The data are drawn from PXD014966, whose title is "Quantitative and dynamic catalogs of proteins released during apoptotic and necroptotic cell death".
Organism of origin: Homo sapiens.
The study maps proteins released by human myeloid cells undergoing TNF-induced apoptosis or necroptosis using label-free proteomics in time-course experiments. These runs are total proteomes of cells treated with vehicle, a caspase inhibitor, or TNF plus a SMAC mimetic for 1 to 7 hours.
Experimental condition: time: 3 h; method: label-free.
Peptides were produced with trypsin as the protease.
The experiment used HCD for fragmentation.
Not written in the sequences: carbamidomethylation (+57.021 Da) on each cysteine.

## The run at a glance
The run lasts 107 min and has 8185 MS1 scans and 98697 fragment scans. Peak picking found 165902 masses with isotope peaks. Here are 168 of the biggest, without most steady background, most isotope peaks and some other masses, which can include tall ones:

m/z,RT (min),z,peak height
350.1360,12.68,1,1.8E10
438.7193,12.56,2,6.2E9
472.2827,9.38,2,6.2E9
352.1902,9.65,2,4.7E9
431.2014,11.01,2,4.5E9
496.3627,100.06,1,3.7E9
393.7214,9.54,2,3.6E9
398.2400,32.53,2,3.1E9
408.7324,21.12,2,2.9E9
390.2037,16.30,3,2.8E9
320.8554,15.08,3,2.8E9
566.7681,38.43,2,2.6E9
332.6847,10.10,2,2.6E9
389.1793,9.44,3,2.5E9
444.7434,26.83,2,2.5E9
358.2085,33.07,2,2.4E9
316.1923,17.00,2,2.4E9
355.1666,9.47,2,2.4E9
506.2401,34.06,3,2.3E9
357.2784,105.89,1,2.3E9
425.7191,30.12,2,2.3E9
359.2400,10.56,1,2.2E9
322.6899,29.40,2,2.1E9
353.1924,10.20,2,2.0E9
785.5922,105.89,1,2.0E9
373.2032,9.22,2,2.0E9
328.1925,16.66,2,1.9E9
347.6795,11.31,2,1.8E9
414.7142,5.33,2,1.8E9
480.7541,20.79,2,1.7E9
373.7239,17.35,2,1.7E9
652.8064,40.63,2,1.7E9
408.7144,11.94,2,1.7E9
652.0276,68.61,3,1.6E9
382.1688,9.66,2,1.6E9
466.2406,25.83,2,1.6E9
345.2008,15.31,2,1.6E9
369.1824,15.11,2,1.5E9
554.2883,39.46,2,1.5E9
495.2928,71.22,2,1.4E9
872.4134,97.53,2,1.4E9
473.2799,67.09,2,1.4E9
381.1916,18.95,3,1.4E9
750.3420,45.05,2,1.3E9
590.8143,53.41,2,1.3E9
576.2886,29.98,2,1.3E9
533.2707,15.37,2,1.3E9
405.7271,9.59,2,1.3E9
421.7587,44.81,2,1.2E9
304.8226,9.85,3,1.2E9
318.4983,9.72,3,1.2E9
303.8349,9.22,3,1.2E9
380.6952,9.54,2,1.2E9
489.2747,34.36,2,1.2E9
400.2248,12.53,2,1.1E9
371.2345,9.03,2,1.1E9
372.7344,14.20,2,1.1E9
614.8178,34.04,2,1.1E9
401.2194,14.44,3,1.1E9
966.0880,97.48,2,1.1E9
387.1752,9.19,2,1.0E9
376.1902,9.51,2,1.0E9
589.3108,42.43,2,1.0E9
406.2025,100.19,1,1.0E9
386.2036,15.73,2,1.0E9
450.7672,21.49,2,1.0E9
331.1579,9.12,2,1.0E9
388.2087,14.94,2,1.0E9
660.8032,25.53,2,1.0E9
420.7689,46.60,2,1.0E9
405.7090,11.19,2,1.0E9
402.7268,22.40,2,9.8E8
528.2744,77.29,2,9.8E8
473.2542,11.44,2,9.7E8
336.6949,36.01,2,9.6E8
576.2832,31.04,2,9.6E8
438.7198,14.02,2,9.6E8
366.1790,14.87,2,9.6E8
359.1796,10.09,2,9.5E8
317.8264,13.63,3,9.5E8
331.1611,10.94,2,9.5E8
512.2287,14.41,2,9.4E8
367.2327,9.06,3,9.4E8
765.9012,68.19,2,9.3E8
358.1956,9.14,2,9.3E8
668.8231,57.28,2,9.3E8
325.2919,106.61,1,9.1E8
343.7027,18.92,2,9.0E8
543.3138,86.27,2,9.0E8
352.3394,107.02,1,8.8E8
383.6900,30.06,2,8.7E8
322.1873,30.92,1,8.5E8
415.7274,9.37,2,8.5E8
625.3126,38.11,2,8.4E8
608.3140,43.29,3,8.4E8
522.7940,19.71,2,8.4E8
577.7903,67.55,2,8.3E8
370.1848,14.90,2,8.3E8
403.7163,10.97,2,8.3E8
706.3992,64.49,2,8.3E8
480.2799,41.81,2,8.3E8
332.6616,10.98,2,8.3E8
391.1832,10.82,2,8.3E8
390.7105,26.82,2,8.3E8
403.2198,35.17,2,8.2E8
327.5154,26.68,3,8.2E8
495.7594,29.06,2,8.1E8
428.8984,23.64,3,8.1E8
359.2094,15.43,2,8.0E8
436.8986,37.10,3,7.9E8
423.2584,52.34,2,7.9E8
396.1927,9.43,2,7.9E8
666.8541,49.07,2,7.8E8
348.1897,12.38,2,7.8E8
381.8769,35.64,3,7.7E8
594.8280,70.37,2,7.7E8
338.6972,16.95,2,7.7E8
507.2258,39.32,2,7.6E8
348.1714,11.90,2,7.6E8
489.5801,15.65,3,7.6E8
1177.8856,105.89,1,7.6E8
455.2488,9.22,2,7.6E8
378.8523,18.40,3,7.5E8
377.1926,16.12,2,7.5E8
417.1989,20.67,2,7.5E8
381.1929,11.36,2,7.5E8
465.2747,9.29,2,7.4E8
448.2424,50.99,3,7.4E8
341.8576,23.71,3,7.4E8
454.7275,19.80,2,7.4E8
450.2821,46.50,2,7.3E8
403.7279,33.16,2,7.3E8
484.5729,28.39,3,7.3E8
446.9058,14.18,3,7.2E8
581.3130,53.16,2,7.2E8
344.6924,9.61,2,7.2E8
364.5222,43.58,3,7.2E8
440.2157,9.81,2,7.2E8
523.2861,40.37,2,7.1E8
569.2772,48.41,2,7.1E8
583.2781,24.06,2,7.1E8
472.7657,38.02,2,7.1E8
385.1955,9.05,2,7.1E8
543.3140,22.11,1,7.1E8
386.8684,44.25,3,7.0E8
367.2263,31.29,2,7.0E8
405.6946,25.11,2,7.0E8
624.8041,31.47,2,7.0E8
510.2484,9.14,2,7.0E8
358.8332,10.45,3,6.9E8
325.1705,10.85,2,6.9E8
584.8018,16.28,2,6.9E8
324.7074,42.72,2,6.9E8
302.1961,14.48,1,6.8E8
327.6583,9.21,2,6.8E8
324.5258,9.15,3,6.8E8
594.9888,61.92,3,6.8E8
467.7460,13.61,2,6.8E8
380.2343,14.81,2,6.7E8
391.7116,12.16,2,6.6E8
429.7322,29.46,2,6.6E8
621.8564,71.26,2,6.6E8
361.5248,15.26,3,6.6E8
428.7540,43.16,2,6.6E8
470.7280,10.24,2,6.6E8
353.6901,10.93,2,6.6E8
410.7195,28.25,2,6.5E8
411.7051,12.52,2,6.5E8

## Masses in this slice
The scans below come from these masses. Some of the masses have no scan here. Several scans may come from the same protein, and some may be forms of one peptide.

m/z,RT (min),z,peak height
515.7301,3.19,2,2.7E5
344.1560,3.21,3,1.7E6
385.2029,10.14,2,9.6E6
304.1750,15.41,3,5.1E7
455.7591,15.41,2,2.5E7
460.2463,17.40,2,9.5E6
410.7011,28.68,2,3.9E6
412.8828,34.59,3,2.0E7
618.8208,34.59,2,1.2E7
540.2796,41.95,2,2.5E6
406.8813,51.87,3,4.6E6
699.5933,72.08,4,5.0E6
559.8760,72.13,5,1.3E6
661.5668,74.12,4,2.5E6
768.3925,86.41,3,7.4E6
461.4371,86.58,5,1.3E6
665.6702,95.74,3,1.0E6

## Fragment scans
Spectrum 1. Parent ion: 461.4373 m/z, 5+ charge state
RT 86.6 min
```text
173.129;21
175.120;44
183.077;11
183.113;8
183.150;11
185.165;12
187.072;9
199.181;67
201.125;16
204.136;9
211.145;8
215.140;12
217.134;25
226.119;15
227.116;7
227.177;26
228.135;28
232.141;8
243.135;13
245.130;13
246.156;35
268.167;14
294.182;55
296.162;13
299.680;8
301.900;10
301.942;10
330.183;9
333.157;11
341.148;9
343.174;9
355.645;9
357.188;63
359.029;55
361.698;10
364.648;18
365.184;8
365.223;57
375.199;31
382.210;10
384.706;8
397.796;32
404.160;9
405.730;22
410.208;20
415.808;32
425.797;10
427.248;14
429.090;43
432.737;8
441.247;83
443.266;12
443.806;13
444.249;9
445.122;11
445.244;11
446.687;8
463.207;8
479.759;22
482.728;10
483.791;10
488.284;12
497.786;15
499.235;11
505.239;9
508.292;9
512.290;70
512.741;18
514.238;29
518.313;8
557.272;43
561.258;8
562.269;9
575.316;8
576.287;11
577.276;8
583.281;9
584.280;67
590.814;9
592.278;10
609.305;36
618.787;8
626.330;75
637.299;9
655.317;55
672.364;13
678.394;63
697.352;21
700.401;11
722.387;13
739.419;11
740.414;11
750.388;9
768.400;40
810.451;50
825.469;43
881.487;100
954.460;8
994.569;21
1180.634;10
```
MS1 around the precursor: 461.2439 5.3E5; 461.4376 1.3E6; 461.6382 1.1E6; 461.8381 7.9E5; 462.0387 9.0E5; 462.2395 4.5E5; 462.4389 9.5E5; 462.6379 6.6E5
Peptide call: unknown

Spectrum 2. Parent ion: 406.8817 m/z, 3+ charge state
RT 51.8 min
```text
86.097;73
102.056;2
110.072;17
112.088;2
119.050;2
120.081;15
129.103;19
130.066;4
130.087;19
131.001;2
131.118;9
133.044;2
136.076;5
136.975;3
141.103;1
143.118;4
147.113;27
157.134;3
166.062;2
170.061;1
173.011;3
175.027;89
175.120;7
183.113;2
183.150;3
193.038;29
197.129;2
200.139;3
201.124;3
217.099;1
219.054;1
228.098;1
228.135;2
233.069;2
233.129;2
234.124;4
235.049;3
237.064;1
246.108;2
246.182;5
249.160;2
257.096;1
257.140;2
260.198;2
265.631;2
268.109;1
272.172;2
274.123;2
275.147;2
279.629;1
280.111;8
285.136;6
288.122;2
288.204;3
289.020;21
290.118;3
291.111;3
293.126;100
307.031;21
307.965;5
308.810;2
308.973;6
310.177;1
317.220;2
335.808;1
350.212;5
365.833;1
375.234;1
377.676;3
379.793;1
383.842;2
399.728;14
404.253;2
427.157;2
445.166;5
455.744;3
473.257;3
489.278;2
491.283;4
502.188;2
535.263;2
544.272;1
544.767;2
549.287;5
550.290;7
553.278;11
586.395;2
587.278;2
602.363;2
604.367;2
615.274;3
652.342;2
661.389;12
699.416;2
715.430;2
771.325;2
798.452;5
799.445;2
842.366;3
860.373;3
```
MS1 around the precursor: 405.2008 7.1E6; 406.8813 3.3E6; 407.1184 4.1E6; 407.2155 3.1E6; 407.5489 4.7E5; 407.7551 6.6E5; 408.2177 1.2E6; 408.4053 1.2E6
Peptide call: LCFHGLSSAVK
Assignment confidence: confident, 99%
Protein: Negative elongation factor A (NELFA, Q9H3P2)
Peaks accounted for: 86.097 -> L/I immonium | 110.072 -> H immonium | 120.081 -> F immonium | 129.103 -> y1-H2O | 130.087 -> y1-NH3 | 133.044 -> C(cam) immonium | 147.113 -> y1 | 228.098 -> internal-SSA-H2O | 246.108 -> internal-SSA | 246.182 -> y2 | 274.123 -> b2 | 279.629 -> b4++ | 317.220 -> y3 | 399.728 -> y8++ | 404.253 -> y4 | 445.166 -> internal-CFH | 473.257 -> y9++ | 491.283 -> y5 | 502.188 -> internal-CFHG | 544.272 -> y10-H2O++ | 544.767 -> y10-NH3++ | 553.278 -> y10++ | 587.278 -> a5 | 604.367 -> y6 | 615.274 -> b5 | 661.389 -> y7 | 798.452 -> y8

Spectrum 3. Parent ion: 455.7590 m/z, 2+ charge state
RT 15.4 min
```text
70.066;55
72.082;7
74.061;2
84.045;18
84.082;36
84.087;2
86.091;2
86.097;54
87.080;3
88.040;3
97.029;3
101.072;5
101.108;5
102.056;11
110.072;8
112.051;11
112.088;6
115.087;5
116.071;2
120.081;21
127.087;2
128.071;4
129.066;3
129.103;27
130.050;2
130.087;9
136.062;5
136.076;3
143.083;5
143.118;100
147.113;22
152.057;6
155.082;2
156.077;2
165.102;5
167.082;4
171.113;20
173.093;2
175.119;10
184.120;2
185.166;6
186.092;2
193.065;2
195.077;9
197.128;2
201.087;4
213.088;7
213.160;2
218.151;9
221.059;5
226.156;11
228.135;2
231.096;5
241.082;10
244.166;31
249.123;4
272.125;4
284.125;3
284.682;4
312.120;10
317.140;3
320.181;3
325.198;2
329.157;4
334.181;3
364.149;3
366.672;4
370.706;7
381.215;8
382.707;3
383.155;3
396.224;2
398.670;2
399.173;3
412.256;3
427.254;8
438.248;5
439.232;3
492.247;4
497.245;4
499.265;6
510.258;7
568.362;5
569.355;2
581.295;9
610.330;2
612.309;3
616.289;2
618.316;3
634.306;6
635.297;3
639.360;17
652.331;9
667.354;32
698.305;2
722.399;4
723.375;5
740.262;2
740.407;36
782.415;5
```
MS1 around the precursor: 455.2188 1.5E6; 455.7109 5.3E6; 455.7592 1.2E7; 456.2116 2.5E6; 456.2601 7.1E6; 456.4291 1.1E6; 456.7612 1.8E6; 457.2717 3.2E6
Peptide call: GLGDRPAPK
Assignment confidence: confident, 99%
Protein: ATPase family AAA domain-containing protein 3A (ATAD3A, Q9NVI7) (or a close relative)
Peaks accounted for: 70.066 -> P immonium | 84.082 -> K-NH3 immonium | 86.097 -> L/I immonium | 88.040 -> D immonium | 101.108 -> K immonium | 112.088 -> R-NH3 immonium | 129.103 -> y1-H2O | 130.087 -> y1-NH3 | 143.118 -> a2 | 147.113 -> y1 | 171.113 -> b2 | 226.156 -> y2-H2O | 228.135 -> b3 | 244.166 -> y2 | 284.682 -> y5++ | 325.198 -> internal-RPA | 329.157 -> internal-GDR | 334.181 -> b7++ | 370.706 -> y7++ | 382.707 -> b8++ | 412.256 -> y4 | 427.254 -> y8++ | 499.265 -> b5 | 568.362 -> y5 | 639.360 -> a7 | 667.354 -> b7 | 722.399 -> y7-H2O | 723.375 -> y7-NH3 | 740.407 -> y7
Likely interfering peptide: EEAAEYAK (2+), giving 218.151 -> y2 | 381.215 -> y3 | 510.258 -> y4 | 581.295 -> y5 | 652.331 -> y6

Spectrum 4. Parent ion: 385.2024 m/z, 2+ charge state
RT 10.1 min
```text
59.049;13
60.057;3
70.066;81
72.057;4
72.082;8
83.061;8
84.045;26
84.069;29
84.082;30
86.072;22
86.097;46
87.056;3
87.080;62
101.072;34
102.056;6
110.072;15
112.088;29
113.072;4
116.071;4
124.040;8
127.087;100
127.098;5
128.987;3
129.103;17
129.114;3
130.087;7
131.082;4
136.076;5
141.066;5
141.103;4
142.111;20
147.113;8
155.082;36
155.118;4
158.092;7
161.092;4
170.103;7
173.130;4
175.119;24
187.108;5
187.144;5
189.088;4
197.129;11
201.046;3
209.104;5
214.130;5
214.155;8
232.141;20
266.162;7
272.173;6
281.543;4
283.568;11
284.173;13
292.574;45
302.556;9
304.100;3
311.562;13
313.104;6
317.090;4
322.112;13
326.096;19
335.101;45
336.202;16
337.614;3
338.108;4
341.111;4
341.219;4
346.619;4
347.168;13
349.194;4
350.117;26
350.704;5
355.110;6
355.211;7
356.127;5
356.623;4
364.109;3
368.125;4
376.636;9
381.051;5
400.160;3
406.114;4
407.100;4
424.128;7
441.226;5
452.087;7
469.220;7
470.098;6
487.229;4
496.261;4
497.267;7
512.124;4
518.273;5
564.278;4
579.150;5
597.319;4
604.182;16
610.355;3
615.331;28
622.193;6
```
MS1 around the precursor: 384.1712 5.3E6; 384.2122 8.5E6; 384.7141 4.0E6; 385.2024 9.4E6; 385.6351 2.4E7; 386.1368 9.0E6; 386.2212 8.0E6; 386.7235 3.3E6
Peptide call: GPPYAHK
Assignment confidence: confident, 98%
Protein: Dolichyl-diphosphooligosaccharide--protein glycosyltransferase subunit MAGT1 (MAGT1, Q9H0U3) (or a close relative)
Peaks accounted for: 70.066 -> P immonium | 84.082 -> K-NH3 immonium | 110.072 -> H immonium | 127.087 -> a2 | 129.103 -> y1-H2O | 130.087 -> y1-NH3 | 136.076 -> Y immonium | 147.113 -> y1 | 155.082 -> b2 | 266.162 -> y2-H2O | 284.173 -> y2 | 355.211 -> y3 | 469.220 -> internal-PYAH | 518.273 -> y4 | 615.331 -> y5

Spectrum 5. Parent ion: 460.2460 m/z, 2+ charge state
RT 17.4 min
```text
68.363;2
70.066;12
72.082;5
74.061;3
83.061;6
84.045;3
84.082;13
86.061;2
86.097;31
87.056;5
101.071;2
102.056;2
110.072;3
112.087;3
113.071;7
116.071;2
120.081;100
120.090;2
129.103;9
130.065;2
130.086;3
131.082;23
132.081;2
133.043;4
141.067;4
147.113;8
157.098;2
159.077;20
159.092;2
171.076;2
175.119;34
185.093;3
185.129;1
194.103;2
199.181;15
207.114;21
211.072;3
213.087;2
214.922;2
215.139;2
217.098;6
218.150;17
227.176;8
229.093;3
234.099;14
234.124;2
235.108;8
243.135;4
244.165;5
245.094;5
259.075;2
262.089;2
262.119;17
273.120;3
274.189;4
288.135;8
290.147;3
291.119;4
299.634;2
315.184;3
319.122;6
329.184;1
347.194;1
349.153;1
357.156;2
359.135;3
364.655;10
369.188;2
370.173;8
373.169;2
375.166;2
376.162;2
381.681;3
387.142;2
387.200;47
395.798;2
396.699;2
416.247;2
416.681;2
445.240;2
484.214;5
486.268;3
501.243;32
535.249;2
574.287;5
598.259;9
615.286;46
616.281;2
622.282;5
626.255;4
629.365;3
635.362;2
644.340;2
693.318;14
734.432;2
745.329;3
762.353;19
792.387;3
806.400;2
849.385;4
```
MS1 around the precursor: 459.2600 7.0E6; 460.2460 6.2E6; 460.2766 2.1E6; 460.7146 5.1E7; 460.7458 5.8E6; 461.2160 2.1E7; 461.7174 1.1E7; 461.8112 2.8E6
Peptide call: ILASSGTDR
Assignment confidence: probable, 85%
Other candidates: none of these, unlikely, 15%
Protein: Histone-binding protein RBBP7 (RBBP7, Q16576) (or a close relative)
Peaks accounted for: 74.061 -> T immonium | 86.097 -> L/I immonium | 112.087 -> R-NH3 immonium | 175.119 -> y1 | 199.181 -> a2 | 227.176 -> b2 | 273.120 -> y2-NH3 | 290.147 -> y2 | 535.249 -> y5 | 622.282 -> y6 | 693.318 -> y7 | 806.400 -> y8

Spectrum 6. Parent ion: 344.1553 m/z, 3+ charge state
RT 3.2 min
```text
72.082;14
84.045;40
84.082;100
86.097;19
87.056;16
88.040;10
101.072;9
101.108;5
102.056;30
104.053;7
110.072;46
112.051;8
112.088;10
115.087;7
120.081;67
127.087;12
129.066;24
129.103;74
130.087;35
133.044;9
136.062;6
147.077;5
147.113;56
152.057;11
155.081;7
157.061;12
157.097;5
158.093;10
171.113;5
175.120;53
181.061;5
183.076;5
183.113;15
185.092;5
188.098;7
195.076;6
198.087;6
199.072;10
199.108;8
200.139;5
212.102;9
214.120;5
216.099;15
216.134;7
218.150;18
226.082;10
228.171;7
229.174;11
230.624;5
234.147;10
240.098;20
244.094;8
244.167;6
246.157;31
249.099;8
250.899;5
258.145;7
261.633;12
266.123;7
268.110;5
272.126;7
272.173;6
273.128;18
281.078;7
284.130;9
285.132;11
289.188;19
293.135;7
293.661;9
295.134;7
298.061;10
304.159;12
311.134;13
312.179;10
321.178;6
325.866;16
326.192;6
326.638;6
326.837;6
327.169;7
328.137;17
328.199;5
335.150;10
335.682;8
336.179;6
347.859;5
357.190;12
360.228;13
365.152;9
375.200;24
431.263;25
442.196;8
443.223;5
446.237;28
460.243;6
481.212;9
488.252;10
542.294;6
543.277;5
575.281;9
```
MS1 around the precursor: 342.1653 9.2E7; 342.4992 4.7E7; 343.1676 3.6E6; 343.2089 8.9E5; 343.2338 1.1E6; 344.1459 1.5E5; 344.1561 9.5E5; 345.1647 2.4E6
Peptide call: FHQHCSSK
Assignment confidence: confident, 99%
Protein: Serine/threonine-protein kinase A-Raf (ARAF, P10398)
Peaks accounted for: 84.045 -> Q-NH3 immonium | 84.082 -> K-NH3 immonium | 101.072 -> Q immonium | 101.108 -> K immonium | 110.072 -> H immonium | 120.081 -> F immonium | 129.103 -> y1-H2O | 130.087 -> y1-NH3 | 133.044 -> C(cam) immonium | 147.113 -> y1 | 216.134 -> y2-H2O | 234.147 -> y2 | 285.132 -> b2 | 295.134 -> y7+++ | 321.178 -> y3 | 365.152 -> y6-NH3++ | 442.196 -> y7++ | 481.212 -> y4

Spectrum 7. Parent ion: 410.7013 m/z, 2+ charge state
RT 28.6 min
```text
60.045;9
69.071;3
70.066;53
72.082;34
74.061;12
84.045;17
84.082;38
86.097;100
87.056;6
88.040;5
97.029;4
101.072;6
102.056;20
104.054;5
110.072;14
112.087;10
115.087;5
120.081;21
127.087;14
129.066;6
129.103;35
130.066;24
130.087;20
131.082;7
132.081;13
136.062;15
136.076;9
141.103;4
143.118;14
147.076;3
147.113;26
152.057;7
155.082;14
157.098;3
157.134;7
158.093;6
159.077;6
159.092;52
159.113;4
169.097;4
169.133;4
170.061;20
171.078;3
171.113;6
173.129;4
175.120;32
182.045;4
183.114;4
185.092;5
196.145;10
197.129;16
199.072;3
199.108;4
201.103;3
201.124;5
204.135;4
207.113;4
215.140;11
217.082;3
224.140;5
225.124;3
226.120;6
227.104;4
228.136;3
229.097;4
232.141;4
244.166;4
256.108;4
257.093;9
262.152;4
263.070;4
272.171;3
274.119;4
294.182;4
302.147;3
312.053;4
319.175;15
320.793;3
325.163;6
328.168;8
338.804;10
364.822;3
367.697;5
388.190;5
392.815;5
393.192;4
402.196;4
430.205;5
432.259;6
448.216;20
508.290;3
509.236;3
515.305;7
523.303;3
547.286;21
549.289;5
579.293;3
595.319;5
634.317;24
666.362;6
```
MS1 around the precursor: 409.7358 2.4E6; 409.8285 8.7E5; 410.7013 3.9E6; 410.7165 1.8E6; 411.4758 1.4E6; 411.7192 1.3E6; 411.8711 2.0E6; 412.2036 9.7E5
Peptide call: WSVESGR
Assignment confidence: confident, 99%
Protein: U3 small nucleolar RNA-interacting protein 2 (RRP9, O43818)
Peaks accounted for: 60.045 -> S immonium | 72.082 -> V immonium | 84.045 -> E-H2O immonium | 102.056 -> E immonium | 112.087 -> R-NH3 immonium | 158.093 -> y1-NH3 | 159.092 -> W immonium | 175.120 -> y1 | 232.141 -> y2 | 256.108 -> b2-H2O | 274.119 -> b2 | 302.147 -> y3-NH3 | 319.175 -> y3 | 430.205 -> y4-H2O | 448.216 -> y4 | 547.286 -> y5 | 634.317 -> y6
Likely interfering peptide: GPAYGLSR (2+), giving 155.082 -> b2 | 226.120 -> b3 | 262.152 -> y2 | 432.259 -> y4 | 595.319 -> y5 | 666.362 -> y6

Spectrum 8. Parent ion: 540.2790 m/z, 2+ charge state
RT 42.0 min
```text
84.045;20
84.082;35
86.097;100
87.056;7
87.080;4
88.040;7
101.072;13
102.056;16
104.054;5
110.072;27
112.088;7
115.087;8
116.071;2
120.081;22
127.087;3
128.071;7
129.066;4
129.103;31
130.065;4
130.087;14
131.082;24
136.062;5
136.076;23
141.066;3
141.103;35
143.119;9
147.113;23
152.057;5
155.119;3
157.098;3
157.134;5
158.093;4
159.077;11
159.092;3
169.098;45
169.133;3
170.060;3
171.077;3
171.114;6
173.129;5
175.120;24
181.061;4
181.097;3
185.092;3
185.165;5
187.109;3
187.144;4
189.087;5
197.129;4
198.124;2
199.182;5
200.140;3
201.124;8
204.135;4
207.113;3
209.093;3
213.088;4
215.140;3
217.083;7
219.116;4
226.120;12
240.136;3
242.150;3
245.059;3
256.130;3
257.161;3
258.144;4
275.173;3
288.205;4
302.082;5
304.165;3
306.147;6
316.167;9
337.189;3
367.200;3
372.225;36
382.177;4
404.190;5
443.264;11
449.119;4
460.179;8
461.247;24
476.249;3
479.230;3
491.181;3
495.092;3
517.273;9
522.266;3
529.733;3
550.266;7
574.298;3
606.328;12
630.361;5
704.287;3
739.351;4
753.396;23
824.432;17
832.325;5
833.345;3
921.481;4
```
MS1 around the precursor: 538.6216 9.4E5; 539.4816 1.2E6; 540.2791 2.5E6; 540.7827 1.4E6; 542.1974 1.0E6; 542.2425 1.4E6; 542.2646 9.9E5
Peptide call: SAPAFYAPQK
Assignment confidence: confident, 99%
Protein: Zyxin (ZYX, Q15942)
Peaks accounted for: 84.045 -> Q-NH3 immonium | 84.082 -> K-NH3 immonium | 101.072 -> Q immonium | 120.081 -> F immonium | 129.103 -> y1-H2O | 130.087 -> y1-NH3 | 131.082 -> a2 | 136.076 -> Y immonium | 141.066 -> b2-H2O | 147.113 -> y1 | 159.077 -> b2 | 240.136 -> internal-APA | 256.130 -> b3 | 257.161 -> y2-H2O | 258.144 -> y2-NH3 | 275.173 -> y2 | 316.167 -> internal-PAF | 372.225 -> y3 | 382.177 -> internal-AFY | 443.264 -> y4 | 461.247 -> y8++ | 479.230 -> internal-PAFY | 550.266 -> internal-PAFYA | 606.328 -> y5 | 753.396 -> y6 | 824.432 -> y7 | 921.481 -> y8

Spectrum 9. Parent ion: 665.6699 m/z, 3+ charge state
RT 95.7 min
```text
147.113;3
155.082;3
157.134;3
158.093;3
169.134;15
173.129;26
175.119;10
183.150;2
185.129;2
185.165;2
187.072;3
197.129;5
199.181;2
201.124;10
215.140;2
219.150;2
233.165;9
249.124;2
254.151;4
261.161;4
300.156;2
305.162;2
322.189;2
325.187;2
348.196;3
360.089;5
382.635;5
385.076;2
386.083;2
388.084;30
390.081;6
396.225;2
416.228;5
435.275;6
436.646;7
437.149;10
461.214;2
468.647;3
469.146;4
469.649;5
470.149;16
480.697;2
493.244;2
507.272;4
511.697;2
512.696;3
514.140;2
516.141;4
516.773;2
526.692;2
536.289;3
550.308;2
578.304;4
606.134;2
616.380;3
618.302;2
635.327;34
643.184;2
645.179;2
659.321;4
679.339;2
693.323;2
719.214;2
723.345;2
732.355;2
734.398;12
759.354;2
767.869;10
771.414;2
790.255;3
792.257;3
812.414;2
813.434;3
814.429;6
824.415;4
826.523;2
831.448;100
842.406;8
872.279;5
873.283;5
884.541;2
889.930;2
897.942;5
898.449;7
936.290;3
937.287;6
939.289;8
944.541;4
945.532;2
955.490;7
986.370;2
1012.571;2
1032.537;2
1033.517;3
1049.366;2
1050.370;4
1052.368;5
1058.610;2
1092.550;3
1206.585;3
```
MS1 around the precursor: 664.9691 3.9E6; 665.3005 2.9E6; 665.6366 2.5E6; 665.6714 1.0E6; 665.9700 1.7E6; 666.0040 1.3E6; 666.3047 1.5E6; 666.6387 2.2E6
Peptide call: SIFLAEQNHLYEDLFR
Assignment confidence: confident, 99%
Protein: Tonsoku-like protein (TONSL, Q96HA7)
Peaks accounted for: 158.093 -> y1-NH3 | 173.129 -> a2 | 175.119 -> y1 | 201.124 -> b2 | 305.162 -> y2-NH3 | 322.189 -> y2 | 348.196 -> b3 | 435.275 -> y3 | 550.308 -> y4 | 659.321 -> y10-NH3++ | 679.339 -> y5 | 723.345 -> b12++ | 732.355 -> y11++ | 759.354 -> y12-NH3++ | 767.869 -> y12++ | 771.414 -> b7-H2O | 824.415 -> y13++ | 842.406 -> y6 | 897.942 -> y14++ | 898.449 -> y14++ isotope | 955.490 -> y7 | 1092.550 -> y8 | 1206.585 -> y9

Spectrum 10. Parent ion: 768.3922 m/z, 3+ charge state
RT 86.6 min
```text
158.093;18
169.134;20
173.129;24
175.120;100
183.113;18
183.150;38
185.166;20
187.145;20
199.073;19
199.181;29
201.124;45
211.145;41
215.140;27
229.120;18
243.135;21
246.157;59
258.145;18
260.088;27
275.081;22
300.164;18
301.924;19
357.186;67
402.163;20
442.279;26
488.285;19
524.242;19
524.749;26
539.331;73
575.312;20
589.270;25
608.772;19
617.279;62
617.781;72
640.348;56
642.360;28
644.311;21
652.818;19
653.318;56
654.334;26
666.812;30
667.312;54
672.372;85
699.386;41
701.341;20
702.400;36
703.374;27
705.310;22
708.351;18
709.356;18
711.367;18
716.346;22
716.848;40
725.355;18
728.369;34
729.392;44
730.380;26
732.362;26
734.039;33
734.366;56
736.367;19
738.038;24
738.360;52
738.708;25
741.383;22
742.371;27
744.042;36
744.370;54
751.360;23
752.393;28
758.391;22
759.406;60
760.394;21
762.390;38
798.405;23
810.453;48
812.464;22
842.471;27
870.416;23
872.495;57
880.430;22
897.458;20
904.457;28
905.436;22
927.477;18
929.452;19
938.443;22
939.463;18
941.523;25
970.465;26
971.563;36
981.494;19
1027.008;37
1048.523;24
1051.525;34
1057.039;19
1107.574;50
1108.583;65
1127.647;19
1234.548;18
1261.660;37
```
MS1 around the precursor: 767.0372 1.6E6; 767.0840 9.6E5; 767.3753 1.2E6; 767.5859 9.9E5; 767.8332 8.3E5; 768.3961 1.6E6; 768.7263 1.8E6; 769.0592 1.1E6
Peptide call: LLSRPQDALEGVVLSPSLEAR, carrying an iron(III) ion in place of three protons (+52.911 Da) at an undetermined site
Assignment confidence: probable, 90%
Protein: ATPase family AAA domain-containing protein 3A (ATAD3A, Q9NVI7)
Peaks accounted for: 158.093 -> y1-NH3 | 175.120 -> y1 | 199.181 -> a2 | 246.157 -> y2 | 357.186 -> y3-H2O | 488.285 -> y4 | 524.242 -> b9++ | 575.312 -> y5 | 608.772 -> b11-NH3++ | 617.279 -> b11++ | 617.781 -> b11++ isotope | 666.812 -> b12++ | 672.372 -> y6 | 716.346 -> b13++ | 741.383 -> y7-H2O | 742.371 -> y7-NH3 | 759.406 -> y7 | 762.390 -> p-H2O+++ | 872.495 -> y8 | 971.563 -> y9 | 1127.647 -> y11

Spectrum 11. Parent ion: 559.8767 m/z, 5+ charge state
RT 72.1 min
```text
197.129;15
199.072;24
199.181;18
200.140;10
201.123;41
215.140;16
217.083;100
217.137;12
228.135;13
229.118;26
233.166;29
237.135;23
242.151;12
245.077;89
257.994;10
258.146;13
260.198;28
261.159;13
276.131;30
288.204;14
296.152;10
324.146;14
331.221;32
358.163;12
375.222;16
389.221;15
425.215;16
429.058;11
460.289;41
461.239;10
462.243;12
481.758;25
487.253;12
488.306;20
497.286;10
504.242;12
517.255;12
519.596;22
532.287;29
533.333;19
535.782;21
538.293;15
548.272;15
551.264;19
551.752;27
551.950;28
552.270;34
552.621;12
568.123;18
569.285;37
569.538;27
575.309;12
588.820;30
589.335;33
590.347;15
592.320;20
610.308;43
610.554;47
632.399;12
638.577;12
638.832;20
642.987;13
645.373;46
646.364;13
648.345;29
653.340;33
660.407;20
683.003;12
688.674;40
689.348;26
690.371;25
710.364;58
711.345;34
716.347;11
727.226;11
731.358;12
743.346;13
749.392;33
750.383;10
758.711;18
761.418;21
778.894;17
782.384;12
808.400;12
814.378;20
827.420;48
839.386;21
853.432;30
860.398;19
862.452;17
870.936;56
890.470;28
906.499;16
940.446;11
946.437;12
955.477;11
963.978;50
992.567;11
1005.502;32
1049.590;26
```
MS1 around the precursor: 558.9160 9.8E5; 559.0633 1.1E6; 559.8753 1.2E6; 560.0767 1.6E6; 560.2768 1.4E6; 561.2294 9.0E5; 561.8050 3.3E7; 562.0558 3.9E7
Peptide call: DEIFQVHWSPHNETILASSGTDRR
Assignment confidence: confident, 99%
Protein: Histone-binding protein RBBP7 (RBBP7, Q16576)
Peaks accounted for: 217.083 -> a2 | 245.077 -> b2 | 331.221 -> y2 | 358.163 -> b3 | 389.221 -> internal-IFQ | 425.215 -> y8++ | 481.758 -> y9++ | 519.596 -> y14+++ | 538.293 -> y10++ | 551.950 -> y15+++ | 588.820 -> y11++ | 642.987 -> y17+++ | 653.340 -> y12++ | 688.674 -> y18+++ | 710.364 -> y13++ | 731.358 -> b19+++ | 778.894 -> y14++ | 827.420 -> y15++ | 870.936 -> y16++ | 963.978 -> y17++

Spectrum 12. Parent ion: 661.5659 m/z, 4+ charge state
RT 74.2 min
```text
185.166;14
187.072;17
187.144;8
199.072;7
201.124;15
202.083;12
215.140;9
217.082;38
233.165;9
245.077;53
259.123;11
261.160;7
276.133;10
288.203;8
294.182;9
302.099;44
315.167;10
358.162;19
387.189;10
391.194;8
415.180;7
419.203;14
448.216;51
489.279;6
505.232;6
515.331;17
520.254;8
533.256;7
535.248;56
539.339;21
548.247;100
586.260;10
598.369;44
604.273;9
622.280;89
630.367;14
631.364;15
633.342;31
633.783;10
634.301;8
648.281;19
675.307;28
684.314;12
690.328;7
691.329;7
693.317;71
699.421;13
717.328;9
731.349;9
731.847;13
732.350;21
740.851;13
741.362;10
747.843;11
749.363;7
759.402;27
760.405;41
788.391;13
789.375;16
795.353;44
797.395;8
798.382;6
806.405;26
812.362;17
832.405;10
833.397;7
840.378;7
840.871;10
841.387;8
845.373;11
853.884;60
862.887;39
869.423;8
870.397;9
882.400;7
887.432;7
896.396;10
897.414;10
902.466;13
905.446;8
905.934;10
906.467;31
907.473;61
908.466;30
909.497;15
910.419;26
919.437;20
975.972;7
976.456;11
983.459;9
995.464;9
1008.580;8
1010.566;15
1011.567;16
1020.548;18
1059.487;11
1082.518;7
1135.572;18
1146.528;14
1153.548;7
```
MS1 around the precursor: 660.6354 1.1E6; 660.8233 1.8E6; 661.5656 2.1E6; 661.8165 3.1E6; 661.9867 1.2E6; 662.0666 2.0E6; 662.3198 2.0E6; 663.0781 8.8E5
Against scan 5, the neutral mass is about 1723.76 Da heavier. Shared peaks include that scan's y5, y6, y7 and y8.
Peptide call: DEIFQVHW(kyn)SPHNETILASSGTDR
Assignment confidence: probable, 90%
Protein: Histone-binding protein RBBP7 (RBBP7, Q16576)
Peaks accounted for: 187.144 -> internal-TI-CO | 215.140 -> internal-TI | 217.082 -> a2 | 233.165 -> internal-IF-CO | 245.077 -> b2 | 259.123 -> y5-H2O++ | 261.160 -> internal-IF | 276.133 -> internal-FQ | 358.162 -> b3 | 391.194 -> y3 | 448.216 -> y4 | 505.232 -> b4 | 535.248 -> y5 | 604.273 -> y6-H2O | 622.280 -> y6 | 675.307 -> y7-H2O | 693.317 -> y7 | 732.350 -> b6 | 740.851 -> y14-NH3++ | 747.843 -> b12++ | 749.363 -> y14++ | 788.391 -> y8-H2O | 789.375 -> y8-NH3 | 806.405 -> y8 | 812.362 -> b13++ | 853.884 -> b14-H2O++ | 862.887 -> b14++ | 869.423 -> b7 | 902.466 -> y9-NH3 | 910.419 -> b15-H2O++ | 919.437 -> b15++ | 975.972 -> b16++ | 1020.548 -> y10 | 1059.487 -> b8 | 1146.528 -> b9

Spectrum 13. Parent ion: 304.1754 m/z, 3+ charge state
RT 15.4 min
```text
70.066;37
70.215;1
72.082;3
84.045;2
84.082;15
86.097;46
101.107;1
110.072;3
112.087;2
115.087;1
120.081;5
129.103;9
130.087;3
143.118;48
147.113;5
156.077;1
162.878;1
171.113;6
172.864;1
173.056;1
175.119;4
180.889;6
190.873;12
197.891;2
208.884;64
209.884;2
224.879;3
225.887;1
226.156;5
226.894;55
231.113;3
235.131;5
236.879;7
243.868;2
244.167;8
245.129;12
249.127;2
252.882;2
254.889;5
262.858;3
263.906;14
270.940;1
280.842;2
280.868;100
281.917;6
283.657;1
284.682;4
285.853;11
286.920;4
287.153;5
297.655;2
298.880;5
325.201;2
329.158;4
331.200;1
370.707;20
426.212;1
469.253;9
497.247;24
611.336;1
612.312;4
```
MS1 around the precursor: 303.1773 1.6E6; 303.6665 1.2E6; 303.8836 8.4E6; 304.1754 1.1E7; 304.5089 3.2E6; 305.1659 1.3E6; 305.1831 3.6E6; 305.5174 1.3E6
The same neutral mass as scan 3, in a different charge state and at about the same time. Shared peaks include that scan's b2, y1, y2, y5++ and y7++.
Peptide call: GLGDRPAPK
Assignment confidence: confident, 98%
Protein: ATPase family AAA domain-containing protein 3A (ATAD3A, Q9NVI7) (or a close relative)
Peaks accounted for: 70.066 -> P immonium | 84.082 -> K-NH3 immonium | 86.097 -> L/I immonium | 101.107 -> K immonium | 112.087 -> R-NH3 immonium | 129.103 -> y1-H2O | 130.087 -> y1-NH3 | 143.118 -> a2 | 147.113 -> y1 | 171.113 -> b2 | 226.156 -> y2-H2O | 244.167 -> y2 | 284.682 -> y5++ | 325.201 -> internal-RPA | 329.158 -> internal-GDR | 370.707 -> y7++ | 426.212 -> internal-GDRP

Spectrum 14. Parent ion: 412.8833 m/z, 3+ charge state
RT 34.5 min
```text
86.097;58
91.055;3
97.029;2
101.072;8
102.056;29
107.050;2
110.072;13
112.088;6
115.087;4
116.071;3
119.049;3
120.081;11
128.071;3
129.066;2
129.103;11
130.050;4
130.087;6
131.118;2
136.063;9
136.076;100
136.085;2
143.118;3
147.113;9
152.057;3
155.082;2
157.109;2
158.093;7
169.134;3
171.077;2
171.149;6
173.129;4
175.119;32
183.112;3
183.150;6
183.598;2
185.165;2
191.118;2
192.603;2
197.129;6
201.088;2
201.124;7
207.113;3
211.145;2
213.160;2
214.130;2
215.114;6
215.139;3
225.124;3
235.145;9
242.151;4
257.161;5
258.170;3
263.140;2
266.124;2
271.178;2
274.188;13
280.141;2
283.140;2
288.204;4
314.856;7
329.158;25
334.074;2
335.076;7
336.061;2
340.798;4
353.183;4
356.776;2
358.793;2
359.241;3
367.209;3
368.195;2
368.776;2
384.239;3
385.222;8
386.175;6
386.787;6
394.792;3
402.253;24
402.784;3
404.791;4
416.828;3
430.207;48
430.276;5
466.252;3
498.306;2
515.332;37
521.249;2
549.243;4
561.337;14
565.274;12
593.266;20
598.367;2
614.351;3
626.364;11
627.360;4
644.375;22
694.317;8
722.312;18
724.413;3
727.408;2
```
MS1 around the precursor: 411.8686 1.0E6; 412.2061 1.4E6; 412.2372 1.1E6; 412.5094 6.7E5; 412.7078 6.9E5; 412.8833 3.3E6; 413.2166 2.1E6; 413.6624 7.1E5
Peptide call: RGDTYELQVR
Assignment confidence: confident, 99%
Protein: Dolichyl-diphosphooligosaccharide--protein glycosyltransferase subunit MAGT1 (MAGT1, Q9H0U3)
Peaks accounted for: 86.097 -> L/I immonium | 101.072 -> Q immonium | 102.056 -> E immonium | 112.088 -> R-NH3 immonium | 136.076 -> Y immonium | 157.109 -> y1-H2O | 158.093 -> y1-NH3 | 175.119 -> y1 | 214.130 -> b2 | 242.151 -> internal-LQ | 257.161 -> y2-NH3 | 258.170 -> y4++ | 274.188 -> y2 | 329.158 -> b3 | 384.239 -> y3-H2O | 385.222 -> y3-NH3 | 430.207 -> b4 | 498.306 -> y4-NH3 | 515.332 -> y4 | 565.274 -> a5 | 593.266 -> b5 | 626.364 -> y5-H2O | 644.375 -> y5 | 694.317 -> a6 | 722.312 -> b6

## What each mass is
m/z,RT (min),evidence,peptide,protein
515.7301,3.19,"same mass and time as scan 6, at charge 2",FHQHCSSK,ARAF
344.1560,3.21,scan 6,FHQHCSSK,ARAF
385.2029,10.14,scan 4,GPPYAHK,MAGT1 (or a close relative)
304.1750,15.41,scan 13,GLGDRPAPK,ATAD3A (or a close relative)
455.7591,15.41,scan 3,GLGDRPAPK,ATAD3A (or a close relative)
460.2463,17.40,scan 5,ILASSGTDR,RBBP7 (or a close relative)
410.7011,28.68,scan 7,WSVESGR,RRP9
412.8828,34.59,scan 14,RGDTYELQVR,MAGT1
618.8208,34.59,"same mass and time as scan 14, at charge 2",RGDTYELQVR,MAGT1
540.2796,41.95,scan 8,SAPAFYAPQK,ZYX
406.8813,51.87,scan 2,LCFHGLSSAVK,NELFA
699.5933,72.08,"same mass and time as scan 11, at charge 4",DEIFQVHWSPHNETILASSGTDRR,RBBP7
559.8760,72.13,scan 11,DEIFQVHWSPHNETILASSGTDRR,RBBP7
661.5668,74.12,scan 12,DEIFQVHW(kyn)SPHNETILASSGTDR,RBBP7
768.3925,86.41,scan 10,LLSRPQDALEGVVLSPSLEAR with an iron(III) ion in place of three protons (+52.911 Da); the site is not settled,ATAD3A
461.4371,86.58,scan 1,unassigned,-
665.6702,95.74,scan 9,SIFLAEQNHLYEDLFR,TONSL

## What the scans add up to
- Scans 3, 10 and 13: 2 peptides of ATPase family AAA domain-containing protein 3A (ATAD3A, Q9NVI7). These scans cover residues 36-44 and 307-327 of its 586 residues. 1 of the peptides could also come from a close relative.
- Scans 4 and 14: 2 peptides of Dolichyl-diphosphooligosaccharide--protein glycosyltransferase subunit MAGT1 (MAGT1, Q9H0U3). These scans cover residues 150-159 and 241-247 of its 335 residues. 1 of the peptides could also come from a close relative.
- Scans 5, 11 and 12: 3 peptides of Histone-binding protein RBBP7 (RBBP7, Q16576). These scans cover residues 317-340 of its 425 residues. 1 of the peptides could also come from a close relative.